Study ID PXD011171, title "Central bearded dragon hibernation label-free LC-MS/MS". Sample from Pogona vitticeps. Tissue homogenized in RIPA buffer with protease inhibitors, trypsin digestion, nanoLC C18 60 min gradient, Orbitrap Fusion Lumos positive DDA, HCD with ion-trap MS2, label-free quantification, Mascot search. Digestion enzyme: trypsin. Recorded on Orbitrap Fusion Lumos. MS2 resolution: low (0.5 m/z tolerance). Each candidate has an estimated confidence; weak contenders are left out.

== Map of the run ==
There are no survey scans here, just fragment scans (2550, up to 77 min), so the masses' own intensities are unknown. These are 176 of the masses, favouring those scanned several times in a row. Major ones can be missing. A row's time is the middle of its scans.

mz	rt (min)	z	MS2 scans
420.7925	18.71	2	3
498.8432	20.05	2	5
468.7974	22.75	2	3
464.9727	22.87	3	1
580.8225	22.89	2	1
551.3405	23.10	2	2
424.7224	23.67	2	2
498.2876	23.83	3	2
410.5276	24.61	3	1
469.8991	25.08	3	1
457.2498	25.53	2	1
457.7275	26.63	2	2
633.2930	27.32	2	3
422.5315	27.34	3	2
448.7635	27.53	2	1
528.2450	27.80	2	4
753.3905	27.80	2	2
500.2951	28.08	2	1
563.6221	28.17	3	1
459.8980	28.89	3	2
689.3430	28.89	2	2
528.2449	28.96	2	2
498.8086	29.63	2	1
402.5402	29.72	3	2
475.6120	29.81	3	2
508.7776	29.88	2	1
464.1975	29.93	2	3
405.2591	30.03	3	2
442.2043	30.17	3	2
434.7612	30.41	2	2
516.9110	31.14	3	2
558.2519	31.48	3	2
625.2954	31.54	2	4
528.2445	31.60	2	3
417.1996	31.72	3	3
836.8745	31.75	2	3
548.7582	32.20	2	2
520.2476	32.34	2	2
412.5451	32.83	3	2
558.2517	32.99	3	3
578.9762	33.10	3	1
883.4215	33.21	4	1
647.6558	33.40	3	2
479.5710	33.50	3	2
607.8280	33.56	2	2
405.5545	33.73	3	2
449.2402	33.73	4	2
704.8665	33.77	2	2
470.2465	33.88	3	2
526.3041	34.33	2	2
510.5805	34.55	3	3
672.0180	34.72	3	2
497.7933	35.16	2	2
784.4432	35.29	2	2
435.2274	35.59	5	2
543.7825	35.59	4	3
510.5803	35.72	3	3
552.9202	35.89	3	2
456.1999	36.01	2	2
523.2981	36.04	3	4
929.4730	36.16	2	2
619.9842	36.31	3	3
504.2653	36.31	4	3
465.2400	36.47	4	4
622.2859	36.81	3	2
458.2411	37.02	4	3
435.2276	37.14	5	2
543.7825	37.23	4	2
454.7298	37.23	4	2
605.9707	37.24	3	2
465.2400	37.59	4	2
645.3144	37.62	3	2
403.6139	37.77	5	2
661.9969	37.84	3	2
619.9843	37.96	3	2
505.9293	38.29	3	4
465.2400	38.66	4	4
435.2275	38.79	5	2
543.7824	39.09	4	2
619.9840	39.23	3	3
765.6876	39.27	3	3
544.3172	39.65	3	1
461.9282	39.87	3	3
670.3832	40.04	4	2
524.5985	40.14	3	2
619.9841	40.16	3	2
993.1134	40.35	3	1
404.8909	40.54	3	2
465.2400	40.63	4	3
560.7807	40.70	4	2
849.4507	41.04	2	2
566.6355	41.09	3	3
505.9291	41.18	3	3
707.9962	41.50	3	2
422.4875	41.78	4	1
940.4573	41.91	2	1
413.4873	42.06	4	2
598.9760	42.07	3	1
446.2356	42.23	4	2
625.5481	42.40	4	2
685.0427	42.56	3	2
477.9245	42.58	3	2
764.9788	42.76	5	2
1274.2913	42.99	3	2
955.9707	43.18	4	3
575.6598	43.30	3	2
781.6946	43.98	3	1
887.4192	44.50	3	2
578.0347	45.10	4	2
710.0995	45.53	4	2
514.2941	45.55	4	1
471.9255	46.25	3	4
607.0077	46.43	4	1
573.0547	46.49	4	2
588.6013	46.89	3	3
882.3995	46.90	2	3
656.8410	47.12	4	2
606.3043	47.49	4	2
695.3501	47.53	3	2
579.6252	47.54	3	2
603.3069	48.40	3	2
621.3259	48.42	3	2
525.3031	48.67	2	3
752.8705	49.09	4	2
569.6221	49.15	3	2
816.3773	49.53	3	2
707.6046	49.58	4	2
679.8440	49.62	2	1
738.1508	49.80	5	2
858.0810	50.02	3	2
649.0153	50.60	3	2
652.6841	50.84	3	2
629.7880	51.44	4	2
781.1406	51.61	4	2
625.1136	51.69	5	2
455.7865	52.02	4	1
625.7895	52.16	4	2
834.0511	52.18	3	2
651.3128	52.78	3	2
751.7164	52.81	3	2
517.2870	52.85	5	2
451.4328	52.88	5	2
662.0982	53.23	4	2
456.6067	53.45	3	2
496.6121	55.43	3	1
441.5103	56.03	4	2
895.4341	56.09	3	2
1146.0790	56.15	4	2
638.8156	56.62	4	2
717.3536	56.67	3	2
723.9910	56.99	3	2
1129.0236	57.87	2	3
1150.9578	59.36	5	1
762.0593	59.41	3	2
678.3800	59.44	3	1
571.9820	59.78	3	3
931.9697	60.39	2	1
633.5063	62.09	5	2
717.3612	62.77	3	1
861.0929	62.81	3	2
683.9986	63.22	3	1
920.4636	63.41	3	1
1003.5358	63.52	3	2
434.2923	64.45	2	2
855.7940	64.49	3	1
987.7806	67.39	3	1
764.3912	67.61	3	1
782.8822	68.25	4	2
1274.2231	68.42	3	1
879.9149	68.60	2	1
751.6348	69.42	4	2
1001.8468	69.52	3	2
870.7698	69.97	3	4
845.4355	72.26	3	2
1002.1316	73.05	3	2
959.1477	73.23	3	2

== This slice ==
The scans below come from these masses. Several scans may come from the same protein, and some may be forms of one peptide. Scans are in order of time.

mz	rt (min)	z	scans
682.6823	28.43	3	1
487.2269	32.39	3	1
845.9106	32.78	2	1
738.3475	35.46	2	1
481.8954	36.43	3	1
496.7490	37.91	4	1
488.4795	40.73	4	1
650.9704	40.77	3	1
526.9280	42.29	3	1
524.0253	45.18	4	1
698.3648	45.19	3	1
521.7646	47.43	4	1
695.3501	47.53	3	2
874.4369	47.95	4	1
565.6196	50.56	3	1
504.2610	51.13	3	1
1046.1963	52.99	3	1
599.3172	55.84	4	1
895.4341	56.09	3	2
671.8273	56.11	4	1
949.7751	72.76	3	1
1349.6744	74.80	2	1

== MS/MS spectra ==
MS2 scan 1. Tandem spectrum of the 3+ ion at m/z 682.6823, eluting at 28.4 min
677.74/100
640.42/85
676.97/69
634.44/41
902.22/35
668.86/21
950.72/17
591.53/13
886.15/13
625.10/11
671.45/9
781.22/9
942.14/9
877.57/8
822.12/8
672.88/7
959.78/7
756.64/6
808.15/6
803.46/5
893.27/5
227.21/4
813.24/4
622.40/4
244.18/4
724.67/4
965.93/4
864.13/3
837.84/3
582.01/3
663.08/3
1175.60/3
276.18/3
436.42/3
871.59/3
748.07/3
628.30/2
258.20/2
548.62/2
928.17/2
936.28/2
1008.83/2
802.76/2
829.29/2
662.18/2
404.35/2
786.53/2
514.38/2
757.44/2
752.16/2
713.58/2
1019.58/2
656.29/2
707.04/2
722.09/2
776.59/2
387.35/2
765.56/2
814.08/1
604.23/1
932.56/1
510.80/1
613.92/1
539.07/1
Fragment assignments:
276.18	y2+ +EK
803.46	y7+
1175.60	y10+ +RSE
902.22	y16++
244.18	b2+ +SR
871.59	b8+
436.42	b8++
622.40	b11++ +RSE
822.12	b15++
886.15	b16++ +Q
950.72	b17++ +E
634.44	b17+++
258.20	y2-H2O+
227.21	b2-NH3+
676.97	precursor-H2O+++
Candidate sequences:
  SRPTSRGERSEQASIQEK (99%)

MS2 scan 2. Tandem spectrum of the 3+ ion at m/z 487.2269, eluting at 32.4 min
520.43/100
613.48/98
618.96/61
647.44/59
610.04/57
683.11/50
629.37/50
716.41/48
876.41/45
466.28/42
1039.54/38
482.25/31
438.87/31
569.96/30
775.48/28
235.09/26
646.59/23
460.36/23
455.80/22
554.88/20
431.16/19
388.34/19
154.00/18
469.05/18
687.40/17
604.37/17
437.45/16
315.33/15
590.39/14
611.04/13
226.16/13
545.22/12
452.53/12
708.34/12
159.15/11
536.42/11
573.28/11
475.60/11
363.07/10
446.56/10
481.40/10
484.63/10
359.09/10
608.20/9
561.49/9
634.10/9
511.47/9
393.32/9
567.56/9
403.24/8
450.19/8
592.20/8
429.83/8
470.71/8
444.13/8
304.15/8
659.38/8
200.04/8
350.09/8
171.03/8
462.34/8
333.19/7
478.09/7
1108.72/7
Fragment assignments:
333.19	y3+ +ASR
629.37	y6+ +PAK
315.33	y6++
716.41	y7+ +S
359.09	y7++
876.41	y8+ +C[Carbamidomethyl]
438.87	y8++
1039.54	y9+ +Y
520.43	y9++
569.96	y10++ +V
613.48	y11++ +S
235.09	b2+ +SM[Oxidation]
429.83	y8-H2O++
604.37	y11-H2O++
304.15	b3-H2O+
455.80	b8-H2O++
403.24	b4-H2O+ or y11-H2O+++
481.40	precursor-H2O+++
Candidate sequences:
  SM[Oxidation]SVYC[Carbamidomethyl]SPAKASR (99%)

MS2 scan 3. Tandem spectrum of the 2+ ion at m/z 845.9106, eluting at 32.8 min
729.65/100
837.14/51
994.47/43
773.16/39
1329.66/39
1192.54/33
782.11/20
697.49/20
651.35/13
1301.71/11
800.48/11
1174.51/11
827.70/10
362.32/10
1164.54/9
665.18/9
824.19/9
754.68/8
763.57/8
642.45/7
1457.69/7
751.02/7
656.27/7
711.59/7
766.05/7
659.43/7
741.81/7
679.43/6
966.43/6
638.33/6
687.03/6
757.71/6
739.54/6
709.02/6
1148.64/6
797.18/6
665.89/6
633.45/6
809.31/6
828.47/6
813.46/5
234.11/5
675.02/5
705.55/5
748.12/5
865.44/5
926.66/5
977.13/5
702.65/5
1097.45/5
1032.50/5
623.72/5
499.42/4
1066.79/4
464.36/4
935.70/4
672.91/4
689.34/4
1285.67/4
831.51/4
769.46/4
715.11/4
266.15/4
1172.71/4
Fragment assignments:
234.11	y2+ +SK
362.32	y3+ +K
499.42	y4+ +H
697.49	y6+ +PT
865.44	b7+
994.47	b8+ +E
1192.54	b10+ +PT
1329.66	b11+ +H
1457.69	b12+ +K
729.65	b12++
773.16	b13++ +S
679.43	y6-H2O+
1174.51	b10-H2O+
966.43	a8+
1164.54	a10+
1301.71	a11+
837.14	precursor-H2O++
Candidate sequences:
  AC[Carbamidomethyl]C[Carbamidomethyl]FARVEPTHKSK (99%)

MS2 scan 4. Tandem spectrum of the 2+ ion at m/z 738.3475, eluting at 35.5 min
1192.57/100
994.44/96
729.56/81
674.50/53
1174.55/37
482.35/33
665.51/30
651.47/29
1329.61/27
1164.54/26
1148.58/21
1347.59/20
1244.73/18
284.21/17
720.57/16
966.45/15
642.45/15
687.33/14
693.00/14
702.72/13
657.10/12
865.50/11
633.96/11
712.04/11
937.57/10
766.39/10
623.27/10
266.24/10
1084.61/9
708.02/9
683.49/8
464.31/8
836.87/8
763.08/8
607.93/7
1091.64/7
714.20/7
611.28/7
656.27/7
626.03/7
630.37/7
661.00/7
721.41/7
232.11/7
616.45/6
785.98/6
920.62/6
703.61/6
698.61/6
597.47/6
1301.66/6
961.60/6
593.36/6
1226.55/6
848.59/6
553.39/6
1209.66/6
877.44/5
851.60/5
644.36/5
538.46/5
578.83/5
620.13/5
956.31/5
Against scan 3, the neutral mass is about 215.13 Da lighter. Recurring here: scan 3's b7+, b8+, b10+ and b11+. Moved by the same mass, divided by the ion's charge: that scan's b13++ to 665.51 (b11++ here), y4+ to 284.21 (y2+ here), y6+ to 482.35 (y4+ here).
Fragment assignments:
284.21	y2+ +HK
482.35	y4+ +PT
611.28	y5+ +E
937.57	y8+ +ARV
1084.61	y9+ +F
1244.73	y10+ +C[Carbamidomethyl]
232.11	b2+ +AC[Carbamidomethyl]
766.39	b6+
865.50	b7+ +V
994.44	b8+ +E
1091.64	b9+ +P
1192.57	b10+ +T
1329.61	b11+ +H
665.51	b11++
266.24	y2-H2O+
464.31	y4-H2O+
593.36	y5-H2O+
848.59	y7-H2O+
920.62	y8-NH3+
1226.55	y10-H2O+
1174.55	b10-H2O+
966.45	a8+
1164.54	a10+
1301.66	a11+
729.56	precursor-H2O++
Candidate sequences:
  AC[Carbamidomethyl]C[Carbamidomethyl]FARVEPTHK (99%)

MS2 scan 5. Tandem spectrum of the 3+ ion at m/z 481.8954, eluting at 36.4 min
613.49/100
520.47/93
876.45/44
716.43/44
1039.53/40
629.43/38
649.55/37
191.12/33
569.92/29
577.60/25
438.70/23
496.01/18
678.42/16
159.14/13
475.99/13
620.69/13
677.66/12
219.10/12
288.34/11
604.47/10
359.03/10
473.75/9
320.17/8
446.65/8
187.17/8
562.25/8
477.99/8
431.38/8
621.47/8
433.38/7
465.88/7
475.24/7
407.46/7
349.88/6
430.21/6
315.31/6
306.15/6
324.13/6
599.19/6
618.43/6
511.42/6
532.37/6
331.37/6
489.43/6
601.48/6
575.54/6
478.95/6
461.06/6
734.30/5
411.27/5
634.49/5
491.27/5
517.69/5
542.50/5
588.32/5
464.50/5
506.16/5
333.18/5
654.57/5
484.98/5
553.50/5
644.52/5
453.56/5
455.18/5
Against scan 2, the neutral mass is about 15.99 Da lighter. Recurring here: scan 2's y7+, y7++, y8+, y8++, y9+, y9++, y10++ and y11++. Moved by the same mass: scan 2's b2+ to 219.10.
Fragment assignments:
333.18	y3+ +ASR
532.37	y5+ +AK
629.43	y6+ +P
716.43	y7+ +S
359.03	y7++
876.45	y8+ +C[Carbamidomethyl]
438.70	y8++
1039.53	y9+ +Y
520.47	y9++
569.92	y10++ +V
613.49	y11++ +S
219.10	b2+ +SM
306.15	b3+ +S
604.47	y11-H2O++
191.12	a2+
475.99	precursor-H2O+++
Candidate sequences:
  SMSVYC[Carbamidomethyl]SPAKASR (99%)

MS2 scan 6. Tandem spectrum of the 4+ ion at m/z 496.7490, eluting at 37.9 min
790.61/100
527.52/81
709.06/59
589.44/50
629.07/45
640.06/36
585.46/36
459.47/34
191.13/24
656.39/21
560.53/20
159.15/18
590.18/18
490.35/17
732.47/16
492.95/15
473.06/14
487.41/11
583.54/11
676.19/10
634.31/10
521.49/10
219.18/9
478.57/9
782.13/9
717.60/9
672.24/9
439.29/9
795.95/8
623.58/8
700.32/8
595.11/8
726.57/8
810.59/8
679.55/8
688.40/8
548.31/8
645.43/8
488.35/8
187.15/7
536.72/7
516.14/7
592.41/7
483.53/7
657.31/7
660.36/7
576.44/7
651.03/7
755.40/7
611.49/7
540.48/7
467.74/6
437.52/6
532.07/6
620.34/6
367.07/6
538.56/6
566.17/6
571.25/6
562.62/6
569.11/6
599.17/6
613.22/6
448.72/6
Compared with scan 5, this peptide measures about 540.30 Da heavier. Recurring here: scan 5's b2+. Moved by the same mass, divided by the ion's charge: scan 5's y7++ to 629.07 (y13++ here), y8++ to 709.06 (y14++ here), y9++ to 790.61 (y15++ here).
Fragment assignments:
437.52	y9++
585.46	y12++ +PAK
629.07	y13++ +S
709.06	y14++ +C[Carbamidomethyl]
473.06	y14+++
790.61	y15++ +Y
527.52	y15+++
560.53	y16+++ +V
589.44	y17+++ +S
219.18	b2+ +SM
191.13	a2+
Candidate sequences:
  SMSVYC[Carbamidomethyl]SPAKASRAAVGNK (99%)

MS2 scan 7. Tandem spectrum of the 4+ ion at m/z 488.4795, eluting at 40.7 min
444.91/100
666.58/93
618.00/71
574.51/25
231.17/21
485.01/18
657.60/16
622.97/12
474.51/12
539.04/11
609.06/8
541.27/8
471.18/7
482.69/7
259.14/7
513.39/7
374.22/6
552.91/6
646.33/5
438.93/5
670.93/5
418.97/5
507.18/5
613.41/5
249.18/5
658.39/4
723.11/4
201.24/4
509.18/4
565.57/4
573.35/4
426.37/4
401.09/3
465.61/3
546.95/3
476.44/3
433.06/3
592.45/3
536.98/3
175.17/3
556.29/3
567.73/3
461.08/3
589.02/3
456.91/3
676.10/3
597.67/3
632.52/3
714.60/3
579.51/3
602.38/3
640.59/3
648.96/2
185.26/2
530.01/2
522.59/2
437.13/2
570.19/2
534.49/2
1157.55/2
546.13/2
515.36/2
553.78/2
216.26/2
Fragment assignments:
175.17	y1+ +R
474.51	y7++
539.04	y8++ +E
574.51	y9++ +A
618.00	y10++ +S
666.58	y11++ +P
444.91	y11+++
723.11	y12++ +L
507.18	b4+
646.33	y5-NH3+
657.60	y11-H2O++
259.14	b2-H2O+
374.22	b3-H2O+
249.18	a2+
Candidate sequences:
  EFDDLPSAEQREAC[Carbamidomethyl]KR (99%)

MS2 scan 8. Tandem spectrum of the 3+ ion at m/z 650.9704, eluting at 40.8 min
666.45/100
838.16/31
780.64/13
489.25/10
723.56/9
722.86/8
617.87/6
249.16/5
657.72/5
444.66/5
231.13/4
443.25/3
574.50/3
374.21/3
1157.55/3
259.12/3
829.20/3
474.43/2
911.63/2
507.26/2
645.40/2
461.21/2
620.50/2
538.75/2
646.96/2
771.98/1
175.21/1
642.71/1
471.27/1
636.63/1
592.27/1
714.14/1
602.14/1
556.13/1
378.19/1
The same neutral mass as scan 7, at another charge and at about the same time. The peaks in common include scan 7's y7++, y9++, y10++, y11++, y11+++ and y12++.
Fragment assignments:
474.43	y7++
574.50	y9++ +AE
617.87	y10++ +S
666.45	y11++ +P
444.66	y11+++
722.86	y12++ +L
780.64	y13++ +D
838.16	y14++ +D
911.63	y15++ +F
259.12	b2-H2O+
374.21	b3-H2O+
489.25	b4-H2O+
249.16	a2+
Candidate sequences:
  EFDDLPSAEQREAC[Carbamidomethyl]KR (99%)

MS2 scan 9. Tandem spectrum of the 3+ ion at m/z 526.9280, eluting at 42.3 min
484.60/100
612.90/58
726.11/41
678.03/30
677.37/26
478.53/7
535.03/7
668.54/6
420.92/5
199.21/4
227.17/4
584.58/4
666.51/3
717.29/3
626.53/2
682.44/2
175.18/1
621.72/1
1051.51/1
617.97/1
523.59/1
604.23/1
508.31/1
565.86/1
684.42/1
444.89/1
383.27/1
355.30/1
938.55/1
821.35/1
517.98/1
Fragment assignments:
420.92	y6++
535.03	y8++ +ID
584.58	y9++ +V
612.90	y10++ +G
677.37	y11++ +E
726.11	y12++ +P
484.60	y12+++
668.54	y11-H2O++
Candidate sequences:
  GAPEGVIDRC[Carbamidomethyl]SYVR (99%)

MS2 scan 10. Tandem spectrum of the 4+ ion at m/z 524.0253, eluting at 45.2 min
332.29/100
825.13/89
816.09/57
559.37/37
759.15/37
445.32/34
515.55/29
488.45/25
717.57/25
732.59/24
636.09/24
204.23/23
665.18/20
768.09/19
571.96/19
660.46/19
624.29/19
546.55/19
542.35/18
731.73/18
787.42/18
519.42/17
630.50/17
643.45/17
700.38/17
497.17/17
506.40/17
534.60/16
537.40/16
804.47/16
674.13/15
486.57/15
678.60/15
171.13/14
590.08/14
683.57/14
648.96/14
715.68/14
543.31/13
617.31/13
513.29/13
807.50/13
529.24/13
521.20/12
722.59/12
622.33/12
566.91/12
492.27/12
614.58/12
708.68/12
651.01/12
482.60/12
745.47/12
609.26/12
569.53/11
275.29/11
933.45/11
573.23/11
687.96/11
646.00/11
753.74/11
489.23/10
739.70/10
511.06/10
Fragment assignments:
204.23	y2+ +GK
275.29	y3+ +A
332.29	y4+ +G
445.32	y5+ +I
559.37	y6+ +N
660.46	y7+ +T
804.47	y9+ +SG
171.13	b2+ +AV
515.55	b9++
571.96	b10++ +L
768.09	b14++
825.13	b15++ +N
542.35	y6-NH3+
643.45	y7-NH3+
759.15	b14-H2O++
816.09	b15-H2O++
717.57	y8+ or b13++
Candidate sequences:
  AVNQDKKNMLFSGTNIGAGK (99%)

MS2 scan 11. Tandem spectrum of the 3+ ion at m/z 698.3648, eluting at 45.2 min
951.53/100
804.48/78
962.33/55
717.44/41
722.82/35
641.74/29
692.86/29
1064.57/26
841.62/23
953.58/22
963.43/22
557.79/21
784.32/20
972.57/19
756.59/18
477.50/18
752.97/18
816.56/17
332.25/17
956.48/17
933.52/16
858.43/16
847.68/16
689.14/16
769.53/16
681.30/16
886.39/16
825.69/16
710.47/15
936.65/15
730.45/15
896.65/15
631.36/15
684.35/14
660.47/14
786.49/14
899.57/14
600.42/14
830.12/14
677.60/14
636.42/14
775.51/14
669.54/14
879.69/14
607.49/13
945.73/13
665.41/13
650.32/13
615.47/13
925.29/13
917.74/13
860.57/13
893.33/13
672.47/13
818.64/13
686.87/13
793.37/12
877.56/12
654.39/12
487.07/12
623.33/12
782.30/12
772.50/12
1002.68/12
Same neutral mass as scan 10, in a different charge state and at about the same time. The peaks in common include scan 10's y4+, y7+ and y9+.
Fragment assignments:
332.25	y4+
660.47	y7+ +TNI
717.44	y8+ +G
804.48	y9+ +S
951.53	y10+ +F
1064.57	y11+ +L
962.33	y18++
689.14	b12++
945.73	b18++
786.49	y9-H2O+
Candidate sequences:
  AVNQDKKNMLFSGTNIGAGK (90%)

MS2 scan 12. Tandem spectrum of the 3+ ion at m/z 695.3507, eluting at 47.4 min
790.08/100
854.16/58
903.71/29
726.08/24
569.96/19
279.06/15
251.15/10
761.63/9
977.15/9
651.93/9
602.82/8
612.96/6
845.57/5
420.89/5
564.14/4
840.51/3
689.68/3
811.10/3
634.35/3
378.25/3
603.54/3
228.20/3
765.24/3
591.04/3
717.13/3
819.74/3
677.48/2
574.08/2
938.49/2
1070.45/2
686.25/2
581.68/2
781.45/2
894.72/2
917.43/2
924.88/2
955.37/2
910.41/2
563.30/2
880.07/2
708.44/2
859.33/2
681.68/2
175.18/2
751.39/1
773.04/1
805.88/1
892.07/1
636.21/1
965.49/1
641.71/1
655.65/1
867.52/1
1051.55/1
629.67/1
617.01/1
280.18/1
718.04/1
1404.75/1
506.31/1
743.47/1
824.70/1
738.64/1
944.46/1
Against scan 9, the neutral mass is about 505.27 Da heavier. Recurring here: scan 9's y6++, y10++, y11++ and y12++.
Fragment assignments:
840.51	y6+
420.89	y6++
612.96	y10++
677.48	y11++ +E
726.08	y12++ +P
761.63	y13++ +A
790.08	y14++ +G
854.16	y15++ +K
569.96	y15+++
903.71	y16++ +V
602.82	y16+++
977.15	y17++ +F
651.93	y17+++
279.06	b2+ +MF
378.25	b3+ +V
634.35	b6+ +KGA
938.49	y7-NH3+
894.72	y16-H2O++
251.15	a2+
689.68	precursor-H2O+++
Candidate sequences:
  MFVKGAPEGVIDRC[Carbamidomethyl]SYVR (99%)

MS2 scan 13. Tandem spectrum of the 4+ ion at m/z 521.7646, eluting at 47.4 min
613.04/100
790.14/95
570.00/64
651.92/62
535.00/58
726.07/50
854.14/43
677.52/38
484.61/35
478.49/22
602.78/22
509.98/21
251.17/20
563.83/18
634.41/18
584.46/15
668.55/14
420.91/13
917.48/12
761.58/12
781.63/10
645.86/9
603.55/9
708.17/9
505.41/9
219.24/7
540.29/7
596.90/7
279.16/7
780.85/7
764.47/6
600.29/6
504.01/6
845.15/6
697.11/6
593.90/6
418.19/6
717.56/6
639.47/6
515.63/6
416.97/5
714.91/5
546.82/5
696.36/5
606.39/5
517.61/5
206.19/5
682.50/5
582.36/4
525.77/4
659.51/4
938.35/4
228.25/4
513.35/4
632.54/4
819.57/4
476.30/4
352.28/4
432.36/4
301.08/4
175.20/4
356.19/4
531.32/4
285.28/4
The same neutral mass as scan 12, at another charge and at about the same time. Shared peaks include scan 12's y11++, y12++, y13++, y14++, y15++, y15+++, y16+++ and y17+++.
Fragment assignments:
175.20	y1+ +R
420.91	y6++
535.00	y8++ +ID
584.46	y9++ +V
613.04	y10++ +G
677.52	y11++ +E
726.07	y12++ +P
484.61	y12+++
761.58	y13++ +A
790.14	y14++ +G
854.14	y15++ +K
570.00	y15+++
602.78	y16+++ +V
651.92	y17+++ +F
279.16	b2+ +MF
634.41	b6+
917.48	b9+ +PEG
668.55	y11-H2O++
251.17	a2+
478.49	y7++ or y12-H2O+++
Candidate sequences:
  MFVKGAPEGVIDRC[Carbamidomethyl]SYVR (99%)

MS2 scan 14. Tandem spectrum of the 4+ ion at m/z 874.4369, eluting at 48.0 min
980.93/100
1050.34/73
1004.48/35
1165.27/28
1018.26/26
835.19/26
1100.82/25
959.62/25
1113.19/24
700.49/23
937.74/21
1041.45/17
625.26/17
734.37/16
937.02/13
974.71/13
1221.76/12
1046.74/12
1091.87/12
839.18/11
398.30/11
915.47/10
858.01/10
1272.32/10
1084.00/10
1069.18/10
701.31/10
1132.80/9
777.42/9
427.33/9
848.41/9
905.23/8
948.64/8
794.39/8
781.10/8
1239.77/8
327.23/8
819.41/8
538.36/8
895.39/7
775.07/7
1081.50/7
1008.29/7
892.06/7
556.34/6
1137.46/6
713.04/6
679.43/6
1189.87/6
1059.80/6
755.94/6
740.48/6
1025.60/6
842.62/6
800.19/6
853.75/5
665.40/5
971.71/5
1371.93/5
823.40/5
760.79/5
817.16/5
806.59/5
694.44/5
Fragment assignments:
775.07	y14++
937.02	y17++ +PVQ
1050.34	y19++ +PE
700.49	y19+++
1100.82	y20++ +T
1165.27	y21++ +E
777.42	y21+++
1221.76	y22++ +I
1272.32	y23++ +T
915.47	y25+++ +AE
980.93	y27+++ +PV
1004.48	y28+++ +A
1113.19	y31+++ +PTQ
556.34	b6+
823.40	b9+ +PVA
1239.77	y11-H2O+
538.36	b6-H2O+
625.26	y17+++ or a7+
734.37	b8-H2O+ or y20+++
839.18	y15++ or y8+
Candidate sequences:
  SAPTQAPVAETIETPEPVQSGM[Oxidation]VYRPPGAREGR (85%)

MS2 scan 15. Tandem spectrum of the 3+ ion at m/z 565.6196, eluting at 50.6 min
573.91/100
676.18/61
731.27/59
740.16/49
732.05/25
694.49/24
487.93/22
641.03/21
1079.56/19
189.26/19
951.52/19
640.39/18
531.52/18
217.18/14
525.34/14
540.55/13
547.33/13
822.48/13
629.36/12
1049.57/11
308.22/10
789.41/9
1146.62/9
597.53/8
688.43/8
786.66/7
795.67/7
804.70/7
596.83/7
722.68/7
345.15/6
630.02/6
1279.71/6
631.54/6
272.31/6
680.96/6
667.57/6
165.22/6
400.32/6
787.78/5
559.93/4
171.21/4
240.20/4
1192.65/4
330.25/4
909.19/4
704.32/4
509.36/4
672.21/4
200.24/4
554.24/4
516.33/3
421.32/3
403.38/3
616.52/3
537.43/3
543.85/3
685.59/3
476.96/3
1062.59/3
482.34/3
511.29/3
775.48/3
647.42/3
Fragment assignments:
272.31	y2+ +PR
400.32	y3+ +Q
547.33	y4+ +F
694.49	y5+ +F
822.48	y6+ +K
951.52	y7+ +E
1079.56	y8+ +Q
540.55	y8++
1192.65	y9+ +I
596.83	y9++
1279.71	y10+ +S
640.39	y10++
676.18	y11++ +A
740.16	y12++ +Q
217.18	b2+ +SE
345.15	b3+ +Q
1062.59	y8-NH3+
531.52	y8-H2O++
189.26	a2+
487.93	y12-H2O+++ or y12-NH3+++
Candidate sequences:
  SEQASIQEKFFQPR (99%)

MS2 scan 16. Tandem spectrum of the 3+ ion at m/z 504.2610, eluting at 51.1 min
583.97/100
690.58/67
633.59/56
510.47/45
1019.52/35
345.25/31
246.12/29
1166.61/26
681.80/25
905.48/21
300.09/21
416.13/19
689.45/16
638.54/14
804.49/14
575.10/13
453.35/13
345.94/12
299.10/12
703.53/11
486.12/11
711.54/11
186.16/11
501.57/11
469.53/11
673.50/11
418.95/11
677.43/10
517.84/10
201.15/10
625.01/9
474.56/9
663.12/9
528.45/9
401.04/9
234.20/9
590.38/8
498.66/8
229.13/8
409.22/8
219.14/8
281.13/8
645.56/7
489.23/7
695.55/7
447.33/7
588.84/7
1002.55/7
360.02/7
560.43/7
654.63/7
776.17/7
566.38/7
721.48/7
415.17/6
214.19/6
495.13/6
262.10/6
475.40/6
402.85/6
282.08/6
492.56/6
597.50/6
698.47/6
Fragment assignments:
234.20	y2+ +SK
590.38	y5+ +RSL
689.45	y6+ +V
804.49	y7+ +D
905.48	y8+ +T
453.35	y8++
1019.52	y9+ +N
510.47	y9++
1166.61	y10+ +F
583.97	y10++
633.59	y11++ +V
690.58	y12++ +N
246.12	b2+ +MN
1002.55	y9-NH3+
229.13	b2-NH3+
345.25	y6++ or b3+
498.66	precursor-H2O+++
Candidate sequences:
  MNVFNTDVRSLSK (99%)

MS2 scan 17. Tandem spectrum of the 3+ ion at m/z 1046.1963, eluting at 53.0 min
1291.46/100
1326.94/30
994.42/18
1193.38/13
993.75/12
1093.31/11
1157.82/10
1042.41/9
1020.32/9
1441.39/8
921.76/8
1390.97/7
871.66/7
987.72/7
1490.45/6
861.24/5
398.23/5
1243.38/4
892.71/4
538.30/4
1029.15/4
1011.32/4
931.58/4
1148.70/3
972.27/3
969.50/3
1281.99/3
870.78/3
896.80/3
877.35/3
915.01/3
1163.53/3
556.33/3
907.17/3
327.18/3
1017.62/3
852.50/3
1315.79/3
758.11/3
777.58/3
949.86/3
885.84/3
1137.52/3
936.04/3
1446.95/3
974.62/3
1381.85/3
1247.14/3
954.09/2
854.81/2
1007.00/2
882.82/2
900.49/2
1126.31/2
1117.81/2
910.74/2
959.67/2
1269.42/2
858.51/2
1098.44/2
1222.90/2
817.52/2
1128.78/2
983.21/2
Relative to scan 14, this peptide measures about 358.15 Da lighter. The peaks in common include that scan's b6+. Moved by the same mass, divided by the ion's charge: that scan's y20++ to 921.76 (y17++ here), y22++ to 1042.41 (y19++ here), y23++ to 1093.31 (y20++ here), y31+++ to 993.75 (y28+++ here).
Fragment assignments:
921.76	y17++
1042.41	y19++ +IE
1093.31	y20++ +T
1157.82	y21++ +E
1193.38	y22++ +A
1291.46	y24++ +PV
1326.94	y25++ +A
1390.97	y26++ +Q
1441.39	y27++ +T
993.75	y28+++ +P
556.33	b6+
538.30	b6-H2O+
Candidate sequences:
  SAPTQAPVAETIETPEPVQSGMVYRPPGAR (90%)

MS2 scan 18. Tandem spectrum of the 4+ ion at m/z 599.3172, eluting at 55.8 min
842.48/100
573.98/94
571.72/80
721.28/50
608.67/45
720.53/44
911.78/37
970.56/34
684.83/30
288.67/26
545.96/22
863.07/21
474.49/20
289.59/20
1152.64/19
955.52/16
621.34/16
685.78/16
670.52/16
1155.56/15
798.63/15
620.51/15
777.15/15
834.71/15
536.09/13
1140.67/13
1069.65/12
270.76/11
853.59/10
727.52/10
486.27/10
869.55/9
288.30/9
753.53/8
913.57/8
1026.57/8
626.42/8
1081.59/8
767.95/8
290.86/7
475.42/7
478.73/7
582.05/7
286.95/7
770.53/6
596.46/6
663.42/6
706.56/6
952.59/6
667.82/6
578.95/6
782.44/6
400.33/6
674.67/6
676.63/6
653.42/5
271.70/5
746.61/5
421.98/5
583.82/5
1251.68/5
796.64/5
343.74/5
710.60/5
Fragment assignments:
288.30	y2+ +IR
798.63	y7+
913.57	y8+ +D
970.56	y9+ +G
1069.65	y10+ +V
1140.67	y11+ +A
620.51	y12++ +V
720.53	y14++ +AE
777.15	y15++ +I
834.71	y16++ +D
911.78	y18++ +PG
727.52	b7+
842.48	b8+ +D
421.98	b8++
955.52	b9+ +I
1026.57	b10+ +A
1155.56	b11+ +E
663.42	b13++ +VA
710.60	b7-NH3+
474.49	y4+ or b4+
670.52	y6+ or b6+
684.83	y13++ or y20+++
863.07	b17++ or y17++
Candidate sequences:
  ARDMVPGDIAEVAVGDKVPADIR (99%)

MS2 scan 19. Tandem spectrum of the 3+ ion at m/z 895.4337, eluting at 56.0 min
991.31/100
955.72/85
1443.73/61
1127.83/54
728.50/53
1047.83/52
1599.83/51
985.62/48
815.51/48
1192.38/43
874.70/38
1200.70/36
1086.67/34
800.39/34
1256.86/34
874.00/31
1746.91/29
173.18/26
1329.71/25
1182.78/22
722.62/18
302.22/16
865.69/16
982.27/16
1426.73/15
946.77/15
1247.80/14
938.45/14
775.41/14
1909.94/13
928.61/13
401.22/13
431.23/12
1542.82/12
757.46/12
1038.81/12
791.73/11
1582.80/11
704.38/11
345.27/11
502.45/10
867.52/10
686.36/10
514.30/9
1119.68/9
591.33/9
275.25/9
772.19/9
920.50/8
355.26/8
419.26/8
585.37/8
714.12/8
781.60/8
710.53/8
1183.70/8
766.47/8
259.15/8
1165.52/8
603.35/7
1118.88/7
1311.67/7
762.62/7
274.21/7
Fragment assignments:
275.25	y2+ +KK
502.45	y4+ +QV
728.50	y6+ +PE
815.51	y7+ +S
928.61	y8+ +L
985.62	y9+ +G
1086.67	y10+ +T
1200.70	y11+ +N
1329.71	y12+ +E
1443.73	y13+ +N
722.62	y13++
1542.82	y14+ +V
772.19	y14++
1599.83	y15+ +G
1746.91	y16+ +F
874.00	y16++
1909.94	y17+ +Y
955.72	y17++
991.31	y18++ +A
1047.83	y19++ +L
1127.83	y20++ +C[Carbamidomethyl]
1192.38	y21++ +E
1256.86	y22++ +E
173.18	b2+ +TA
302.22	b3+ +E
431.23	b4+ +E
591.33	b5+ +C[Carbamidomethyl]
704.38	b6+ +L
775.41	b7+ +A
938.45	b8+ +Y
710.53	y6-H2O+
1182.78	y11-H2O+
1311.67	y12-H2O+
1426.73	y13-NH3+
982.27	y18-H2O++
1038.81	y19-H2O++
1118.88	y20-H2O++
1247.80	y22-H2O++
686.36	b6-H2O+
757.46	b7-H2O+
920.50	b8-H2O+
274.21	a3+
Candidate sequences:
  TAEEC[Carbamidomethyl]LAYFGVNENTGLSPEQVKK (99%)

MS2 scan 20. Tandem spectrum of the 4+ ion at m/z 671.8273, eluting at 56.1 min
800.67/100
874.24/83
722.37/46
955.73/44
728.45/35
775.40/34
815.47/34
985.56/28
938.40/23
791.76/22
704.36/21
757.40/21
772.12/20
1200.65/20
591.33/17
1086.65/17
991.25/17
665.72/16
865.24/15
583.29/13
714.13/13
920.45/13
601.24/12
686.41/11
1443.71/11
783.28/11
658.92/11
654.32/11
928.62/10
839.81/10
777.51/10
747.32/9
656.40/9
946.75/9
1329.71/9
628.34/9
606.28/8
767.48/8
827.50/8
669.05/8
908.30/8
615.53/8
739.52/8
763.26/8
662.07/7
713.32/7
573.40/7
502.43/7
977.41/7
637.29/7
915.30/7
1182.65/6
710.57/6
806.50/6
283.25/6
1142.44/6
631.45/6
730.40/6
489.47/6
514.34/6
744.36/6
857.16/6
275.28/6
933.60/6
Same neutral mass as scan 19, in a different charge state and at about the same time. Shared peaks include that scan's y11+, y12+, y13+, y13++, y14++, y16++, y17++ and y18++.
Fragment assignments:
275.28	y2+ +KK
502.43	y4+ +QV
631.45	y5+ +E
728.45	y6+ +P
815.47	y7+ +S
928.62	y8+ +L
985.56	y9+ +G
1086.65	y10+ +T
1200.65	y11+ +N
1329.71	y12+ +E
665.72	y12++
1443.71	y13+ +N
722.37	y13++
772.12	y14++ +V
800.67	y15++ +G
874.24	y16++ +F
583.29	y16+++
955.73	y17++ +Y
991.25	y18++ +A
591.33	b5+
704.36	b6+ +L
775.40	b7+ +A
938.40	b8+ +Y
1142.44	b10+ +FG
710.57	y6-H2O+
1182.65	y11-H2O+
656.40	y12-H2O++
757.40	b7-H2O+
920.45	b8-H2O+
747.32	a7+
Candidate sequences:
  TAEEC[Carbamidomethyl]LAYFGVNENTGLSPEQVKK (99%)

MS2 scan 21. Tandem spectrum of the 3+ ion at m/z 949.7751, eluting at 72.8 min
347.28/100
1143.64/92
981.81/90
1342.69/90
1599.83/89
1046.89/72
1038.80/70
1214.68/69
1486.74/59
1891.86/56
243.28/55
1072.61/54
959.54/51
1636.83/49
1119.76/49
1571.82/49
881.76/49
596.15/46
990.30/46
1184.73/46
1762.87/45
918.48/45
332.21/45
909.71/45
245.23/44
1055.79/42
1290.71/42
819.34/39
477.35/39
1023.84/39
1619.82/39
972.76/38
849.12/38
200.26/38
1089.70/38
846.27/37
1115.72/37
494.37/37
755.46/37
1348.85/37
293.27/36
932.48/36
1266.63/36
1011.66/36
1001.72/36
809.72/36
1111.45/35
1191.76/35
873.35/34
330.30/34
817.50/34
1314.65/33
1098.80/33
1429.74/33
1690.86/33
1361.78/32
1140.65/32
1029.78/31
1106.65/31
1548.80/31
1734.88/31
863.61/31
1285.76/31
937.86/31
Fragment assignments:
755.46	y6+
1140.65	y10+
200.26	b2+ +QA
347.28	b3+ +F
494.37	b4+ +F
1636.83	b14+
819.34	b14++
918.48	b16++ +AQ
990.30	b18++ +SG
1046.89	b19++ +L
Candidate sequences:
  QAFFPDEGEFQRLAAQSGLYESDEL (90%)

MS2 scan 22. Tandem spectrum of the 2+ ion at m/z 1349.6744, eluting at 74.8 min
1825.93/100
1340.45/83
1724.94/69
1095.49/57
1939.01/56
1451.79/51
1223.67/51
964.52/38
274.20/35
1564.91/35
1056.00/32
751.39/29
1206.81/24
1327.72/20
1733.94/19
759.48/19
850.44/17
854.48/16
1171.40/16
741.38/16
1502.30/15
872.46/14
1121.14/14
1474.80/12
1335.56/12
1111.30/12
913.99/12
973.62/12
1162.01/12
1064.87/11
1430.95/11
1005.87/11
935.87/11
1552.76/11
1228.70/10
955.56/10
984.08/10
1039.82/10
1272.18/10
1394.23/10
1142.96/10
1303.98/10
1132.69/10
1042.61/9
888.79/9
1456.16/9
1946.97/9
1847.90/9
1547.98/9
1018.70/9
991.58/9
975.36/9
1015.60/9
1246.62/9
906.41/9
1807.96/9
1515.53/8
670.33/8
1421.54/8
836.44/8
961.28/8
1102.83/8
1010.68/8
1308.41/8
Fragment assignments:
274.20	y2+ +VR
751.39	y6+
850.44	y7+ +V
964.52	y8+ +N
1095.49	y9+ +M
1223.67	y10+ +K
1451.79	y12+ +VE
1564.91	y13+ +L
1724.94	y14+ +C[Carbamidomethyl]
1825.93	y15+ +T
1939.01	y16+ +L
1056.00	y18++ +TA
1171.40	y20++ +TE
1206.81	y21++ +A
759.48	b8+
872.46	b9+ +L
973.62	b10+ +T
1246.62	b12+ +C[Carbamidomethyl]L
1474.80	b14+ +VE
1733.94	b16+ +KM
1847.90	b17+ +N
1946.97	b18+ +V
1807.96	y15-H2O+
670.33	b7-H2O+
741.38	b8-H2O+
854.48	b9-H2O+
955.56	b10-H2O+
1228.70	b12-H2O+
1327.72	b13-H2O+
1340.45	precursor-H2O++
Candidate sequences:
  VGEATETALTC[Carbamidomethyl]LVEKMNVFNTDVR as its M+1 isotope (90%)

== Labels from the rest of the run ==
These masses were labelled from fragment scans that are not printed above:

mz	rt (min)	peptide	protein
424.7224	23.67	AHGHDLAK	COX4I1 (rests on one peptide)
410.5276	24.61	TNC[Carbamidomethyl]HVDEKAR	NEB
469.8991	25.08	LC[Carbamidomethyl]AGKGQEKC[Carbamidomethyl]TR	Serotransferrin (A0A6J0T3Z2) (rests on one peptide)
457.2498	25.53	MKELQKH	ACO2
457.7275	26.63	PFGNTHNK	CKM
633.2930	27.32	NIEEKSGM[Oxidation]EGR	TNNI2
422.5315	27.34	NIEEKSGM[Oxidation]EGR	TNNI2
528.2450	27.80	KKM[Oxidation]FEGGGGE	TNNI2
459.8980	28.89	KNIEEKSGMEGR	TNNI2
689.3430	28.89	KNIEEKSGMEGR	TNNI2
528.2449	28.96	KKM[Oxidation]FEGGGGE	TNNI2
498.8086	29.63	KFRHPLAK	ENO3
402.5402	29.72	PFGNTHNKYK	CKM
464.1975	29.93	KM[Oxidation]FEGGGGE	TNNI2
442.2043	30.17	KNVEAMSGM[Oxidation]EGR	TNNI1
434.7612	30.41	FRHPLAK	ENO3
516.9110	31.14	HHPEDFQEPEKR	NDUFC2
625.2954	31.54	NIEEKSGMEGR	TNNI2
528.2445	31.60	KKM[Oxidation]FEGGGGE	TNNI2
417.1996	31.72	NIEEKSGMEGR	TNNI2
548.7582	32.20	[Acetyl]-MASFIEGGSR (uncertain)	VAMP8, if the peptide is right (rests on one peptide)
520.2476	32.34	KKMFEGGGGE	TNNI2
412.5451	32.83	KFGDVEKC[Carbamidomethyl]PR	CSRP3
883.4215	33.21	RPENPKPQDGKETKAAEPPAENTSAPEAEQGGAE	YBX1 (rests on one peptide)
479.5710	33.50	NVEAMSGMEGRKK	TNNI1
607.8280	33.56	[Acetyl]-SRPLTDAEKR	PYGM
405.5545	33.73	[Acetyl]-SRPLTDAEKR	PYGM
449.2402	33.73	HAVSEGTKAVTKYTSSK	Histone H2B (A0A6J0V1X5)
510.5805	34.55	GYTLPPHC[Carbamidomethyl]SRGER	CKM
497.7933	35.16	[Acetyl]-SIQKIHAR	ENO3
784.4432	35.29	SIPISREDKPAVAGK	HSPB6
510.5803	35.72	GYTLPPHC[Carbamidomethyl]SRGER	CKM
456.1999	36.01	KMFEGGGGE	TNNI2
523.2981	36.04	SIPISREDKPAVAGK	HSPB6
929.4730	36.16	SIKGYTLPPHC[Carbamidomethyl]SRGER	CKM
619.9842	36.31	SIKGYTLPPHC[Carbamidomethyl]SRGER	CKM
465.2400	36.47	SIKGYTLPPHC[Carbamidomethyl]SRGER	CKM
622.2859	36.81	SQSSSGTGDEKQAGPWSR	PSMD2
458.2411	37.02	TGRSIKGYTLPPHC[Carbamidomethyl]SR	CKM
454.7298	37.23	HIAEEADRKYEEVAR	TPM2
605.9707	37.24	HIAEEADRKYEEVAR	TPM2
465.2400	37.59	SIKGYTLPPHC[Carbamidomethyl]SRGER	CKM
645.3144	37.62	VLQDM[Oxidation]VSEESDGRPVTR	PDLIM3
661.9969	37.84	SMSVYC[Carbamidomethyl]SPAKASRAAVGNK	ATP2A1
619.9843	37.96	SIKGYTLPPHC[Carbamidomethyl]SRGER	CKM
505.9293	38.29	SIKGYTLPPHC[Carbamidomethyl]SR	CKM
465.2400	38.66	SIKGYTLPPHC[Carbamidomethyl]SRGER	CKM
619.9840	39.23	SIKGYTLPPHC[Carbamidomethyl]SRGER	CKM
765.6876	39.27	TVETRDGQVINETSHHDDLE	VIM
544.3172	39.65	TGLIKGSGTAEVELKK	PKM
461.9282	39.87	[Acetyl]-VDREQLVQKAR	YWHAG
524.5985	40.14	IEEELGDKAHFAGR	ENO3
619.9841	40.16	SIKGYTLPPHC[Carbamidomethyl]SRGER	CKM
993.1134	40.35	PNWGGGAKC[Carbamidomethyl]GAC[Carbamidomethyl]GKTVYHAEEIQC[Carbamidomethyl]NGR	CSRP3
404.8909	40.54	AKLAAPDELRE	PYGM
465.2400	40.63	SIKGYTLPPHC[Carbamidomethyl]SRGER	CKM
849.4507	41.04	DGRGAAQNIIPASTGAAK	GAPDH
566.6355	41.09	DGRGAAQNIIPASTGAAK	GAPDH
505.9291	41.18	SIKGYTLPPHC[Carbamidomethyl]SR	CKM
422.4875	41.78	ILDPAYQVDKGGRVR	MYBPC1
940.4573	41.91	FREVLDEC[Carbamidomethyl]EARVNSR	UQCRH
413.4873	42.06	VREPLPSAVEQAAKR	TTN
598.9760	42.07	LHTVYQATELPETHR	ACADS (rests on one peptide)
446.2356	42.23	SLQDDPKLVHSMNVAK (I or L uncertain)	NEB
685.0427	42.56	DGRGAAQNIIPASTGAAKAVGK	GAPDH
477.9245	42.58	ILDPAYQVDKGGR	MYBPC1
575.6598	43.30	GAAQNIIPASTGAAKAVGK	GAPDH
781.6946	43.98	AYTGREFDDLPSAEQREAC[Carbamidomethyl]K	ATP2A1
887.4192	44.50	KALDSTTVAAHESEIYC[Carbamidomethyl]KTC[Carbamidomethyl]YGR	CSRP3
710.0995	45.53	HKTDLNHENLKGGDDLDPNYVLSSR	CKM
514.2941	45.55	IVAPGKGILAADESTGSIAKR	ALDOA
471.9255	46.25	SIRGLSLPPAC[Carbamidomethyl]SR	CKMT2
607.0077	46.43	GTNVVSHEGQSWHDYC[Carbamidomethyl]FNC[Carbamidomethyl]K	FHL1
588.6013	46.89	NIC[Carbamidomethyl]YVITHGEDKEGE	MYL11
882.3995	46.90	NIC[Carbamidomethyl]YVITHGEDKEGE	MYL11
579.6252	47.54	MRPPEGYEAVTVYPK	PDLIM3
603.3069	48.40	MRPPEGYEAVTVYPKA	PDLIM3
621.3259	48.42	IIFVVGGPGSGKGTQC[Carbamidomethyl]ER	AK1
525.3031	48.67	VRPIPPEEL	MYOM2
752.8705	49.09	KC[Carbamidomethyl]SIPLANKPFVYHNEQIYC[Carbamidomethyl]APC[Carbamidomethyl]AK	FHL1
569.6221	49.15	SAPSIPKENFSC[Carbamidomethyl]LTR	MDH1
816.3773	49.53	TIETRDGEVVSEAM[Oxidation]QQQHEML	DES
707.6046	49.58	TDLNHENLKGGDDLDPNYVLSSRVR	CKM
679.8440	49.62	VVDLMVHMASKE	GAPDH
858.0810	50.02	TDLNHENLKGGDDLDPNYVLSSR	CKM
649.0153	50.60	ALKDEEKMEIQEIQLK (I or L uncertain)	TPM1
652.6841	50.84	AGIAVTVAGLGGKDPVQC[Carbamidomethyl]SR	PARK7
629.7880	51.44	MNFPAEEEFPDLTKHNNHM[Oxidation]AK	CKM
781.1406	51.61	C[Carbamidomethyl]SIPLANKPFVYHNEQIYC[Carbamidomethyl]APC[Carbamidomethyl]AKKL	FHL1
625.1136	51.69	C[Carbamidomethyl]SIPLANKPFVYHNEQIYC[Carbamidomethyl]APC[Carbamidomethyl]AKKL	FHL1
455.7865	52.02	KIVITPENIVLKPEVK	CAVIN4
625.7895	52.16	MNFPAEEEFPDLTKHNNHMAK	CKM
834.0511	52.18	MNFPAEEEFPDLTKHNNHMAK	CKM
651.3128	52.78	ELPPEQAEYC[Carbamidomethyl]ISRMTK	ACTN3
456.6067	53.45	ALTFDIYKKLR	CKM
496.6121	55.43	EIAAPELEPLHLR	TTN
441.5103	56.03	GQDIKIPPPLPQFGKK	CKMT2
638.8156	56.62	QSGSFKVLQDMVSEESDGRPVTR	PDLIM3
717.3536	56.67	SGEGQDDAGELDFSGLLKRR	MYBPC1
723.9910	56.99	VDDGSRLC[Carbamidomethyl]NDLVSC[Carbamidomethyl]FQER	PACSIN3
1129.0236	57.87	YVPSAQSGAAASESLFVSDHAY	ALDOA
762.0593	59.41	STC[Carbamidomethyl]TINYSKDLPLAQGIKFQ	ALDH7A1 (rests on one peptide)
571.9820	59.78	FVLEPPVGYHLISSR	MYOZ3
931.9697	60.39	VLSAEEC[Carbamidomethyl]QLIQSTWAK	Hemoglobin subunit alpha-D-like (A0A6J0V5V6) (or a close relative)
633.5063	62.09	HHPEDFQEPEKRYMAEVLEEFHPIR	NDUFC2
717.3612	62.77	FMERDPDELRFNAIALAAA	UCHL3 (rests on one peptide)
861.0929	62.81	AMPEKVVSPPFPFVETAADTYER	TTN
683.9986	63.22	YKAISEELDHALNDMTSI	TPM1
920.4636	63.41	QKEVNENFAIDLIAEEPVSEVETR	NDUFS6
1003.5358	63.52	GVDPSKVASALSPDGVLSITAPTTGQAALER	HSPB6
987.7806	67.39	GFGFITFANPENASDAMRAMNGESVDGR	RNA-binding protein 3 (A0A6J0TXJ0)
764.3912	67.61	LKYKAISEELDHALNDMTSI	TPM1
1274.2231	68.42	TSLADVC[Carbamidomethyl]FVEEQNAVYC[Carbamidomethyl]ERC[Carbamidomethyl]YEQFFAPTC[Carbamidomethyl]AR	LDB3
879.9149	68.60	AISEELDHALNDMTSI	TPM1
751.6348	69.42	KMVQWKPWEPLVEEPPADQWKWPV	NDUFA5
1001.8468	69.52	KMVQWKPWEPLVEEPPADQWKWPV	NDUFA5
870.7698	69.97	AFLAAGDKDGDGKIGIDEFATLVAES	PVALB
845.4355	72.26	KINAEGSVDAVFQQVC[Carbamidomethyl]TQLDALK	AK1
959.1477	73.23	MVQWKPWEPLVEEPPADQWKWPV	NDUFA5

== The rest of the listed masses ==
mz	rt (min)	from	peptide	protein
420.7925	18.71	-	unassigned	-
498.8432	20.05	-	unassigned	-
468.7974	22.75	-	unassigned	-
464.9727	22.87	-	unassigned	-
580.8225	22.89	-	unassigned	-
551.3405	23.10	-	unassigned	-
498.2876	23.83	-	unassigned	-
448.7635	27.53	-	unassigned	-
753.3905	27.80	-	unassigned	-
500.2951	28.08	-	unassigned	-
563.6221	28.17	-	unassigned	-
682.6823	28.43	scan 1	SRPTSRGERSEQASIQEK	MYOT
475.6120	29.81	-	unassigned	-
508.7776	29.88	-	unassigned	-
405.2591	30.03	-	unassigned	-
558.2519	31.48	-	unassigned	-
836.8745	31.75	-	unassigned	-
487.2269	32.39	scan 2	SM[Oxidation]SVYC[Carbamidomethyl]SPAKASR	ATP2A1
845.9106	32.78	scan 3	AC[Carbamidomethyl]C[Carbamidomethyl]FARVEPTHKSK	ATP2A1
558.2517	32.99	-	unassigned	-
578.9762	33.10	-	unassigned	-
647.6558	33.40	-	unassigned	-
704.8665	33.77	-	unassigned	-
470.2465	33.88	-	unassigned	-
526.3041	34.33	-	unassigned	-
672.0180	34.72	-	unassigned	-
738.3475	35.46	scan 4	AC[Carbamidomethyl]C[Carbamidomethyl]FARVEPTHK	ATP2A1
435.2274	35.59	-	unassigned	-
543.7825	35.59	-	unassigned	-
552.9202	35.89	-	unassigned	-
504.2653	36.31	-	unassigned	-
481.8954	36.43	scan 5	SMSVYC[Carbamidomethyl]SPAKASR	ATP2A1
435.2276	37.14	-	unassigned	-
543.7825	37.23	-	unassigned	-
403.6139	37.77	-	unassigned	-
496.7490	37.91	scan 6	SMSVYC[Carbamidomethyl]SPAKASRAAVGNK	ATP2A1
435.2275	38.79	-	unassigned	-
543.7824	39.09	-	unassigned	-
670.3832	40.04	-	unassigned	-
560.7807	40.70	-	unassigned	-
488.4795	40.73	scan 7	EFDDLPSAEQREAC[Carbamidomethyl]KR	ATP2A1
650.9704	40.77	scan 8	EFDDLPSAEQREAC[Carbamidomethyl]KR	ATP2A1
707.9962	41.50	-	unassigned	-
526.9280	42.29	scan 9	GAPEGVIDRC[Carbamidomethyl]SYVR	ATP2A1
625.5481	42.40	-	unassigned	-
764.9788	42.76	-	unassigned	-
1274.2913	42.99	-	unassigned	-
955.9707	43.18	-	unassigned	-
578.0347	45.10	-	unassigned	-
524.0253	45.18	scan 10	AVNQDKKNMLFSGTNIGAGK	ATP2A1
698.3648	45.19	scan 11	AVNQDKKNMLFSGTNIGAGK	ATP2A1
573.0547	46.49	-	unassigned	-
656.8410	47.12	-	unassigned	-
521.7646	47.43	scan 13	MFVKGAPEGVIDRC[Carbamidomethyl]SYVR	ATP2A1
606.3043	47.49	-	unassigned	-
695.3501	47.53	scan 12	MFVKGAPEGVIDRC[Carbamidomethyl]SYVR	ATP2A1
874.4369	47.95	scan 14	SAPTQAPVAETIETPEPVQSGM[Oxidation]VYRPPGAREGR	CDV3
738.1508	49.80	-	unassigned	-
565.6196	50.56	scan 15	SEQASIQEKFFQPR	MYOT
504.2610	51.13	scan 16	MNVFNTDVRSLSK	ATP2A1
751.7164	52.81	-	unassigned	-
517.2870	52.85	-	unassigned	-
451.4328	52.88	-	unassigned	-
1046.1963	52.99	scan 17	SAPTQAPVAETIETPEPVQSGMVYRPPGAR	CDV3
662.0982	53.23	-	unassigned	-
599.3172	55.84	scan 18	ARDMVPGDIAEVAVGDKVPADIR	ATP2A1
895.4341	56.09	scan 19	TAEEC[Carbamidomethyl]LAYFGVNENTGLSPEQVKK	ATP2A1
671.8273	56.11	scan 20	TAEEC[Carbamidomethyl]LAYFGVNENTGLSPEQVKK	ATP2A1
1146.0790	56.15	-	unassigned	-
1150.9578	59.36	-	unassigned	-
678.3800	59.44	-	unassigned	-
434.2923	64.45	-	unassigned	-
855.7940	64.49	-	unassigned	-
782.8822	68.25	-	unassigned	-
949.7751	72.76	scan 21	QAFFPDEGEFQRLAAQSGLYESDEL	MYOT
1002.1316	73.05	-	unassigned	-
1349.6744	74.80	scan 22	VGEATETALTC[Carbamidomethyl]LVEKMNVFNTDVR as its M+1 isotope	ATP2A1

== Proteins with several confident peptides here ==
- Scans 1, 15 and 21: 3 peptides of Myotilin isoform X1 (MYOT, A0ABM5FLE2). These scans cover residues 368-390 and 614-638 of its 638 residues.
- Scans 2, 3, 4, 5, 6, 7, 8, 9, 10, 11, 12, 13, 16, 18, 19, 20 and 22: 12 peptides of Calcium-transporting ATPase (ATP2A1, A0ABM5GSL3). These scans cover residues 8-31, 142-164, 199-218, 437-464, 493-529 and 657-686 of its 1002 residues.
- Scans 14 and 17: 2 peptides of Protein CDV3 homolog isoform X1 (CDV3, A0A6J0UI03). These scans cover residues 140-172 of its 244 residues.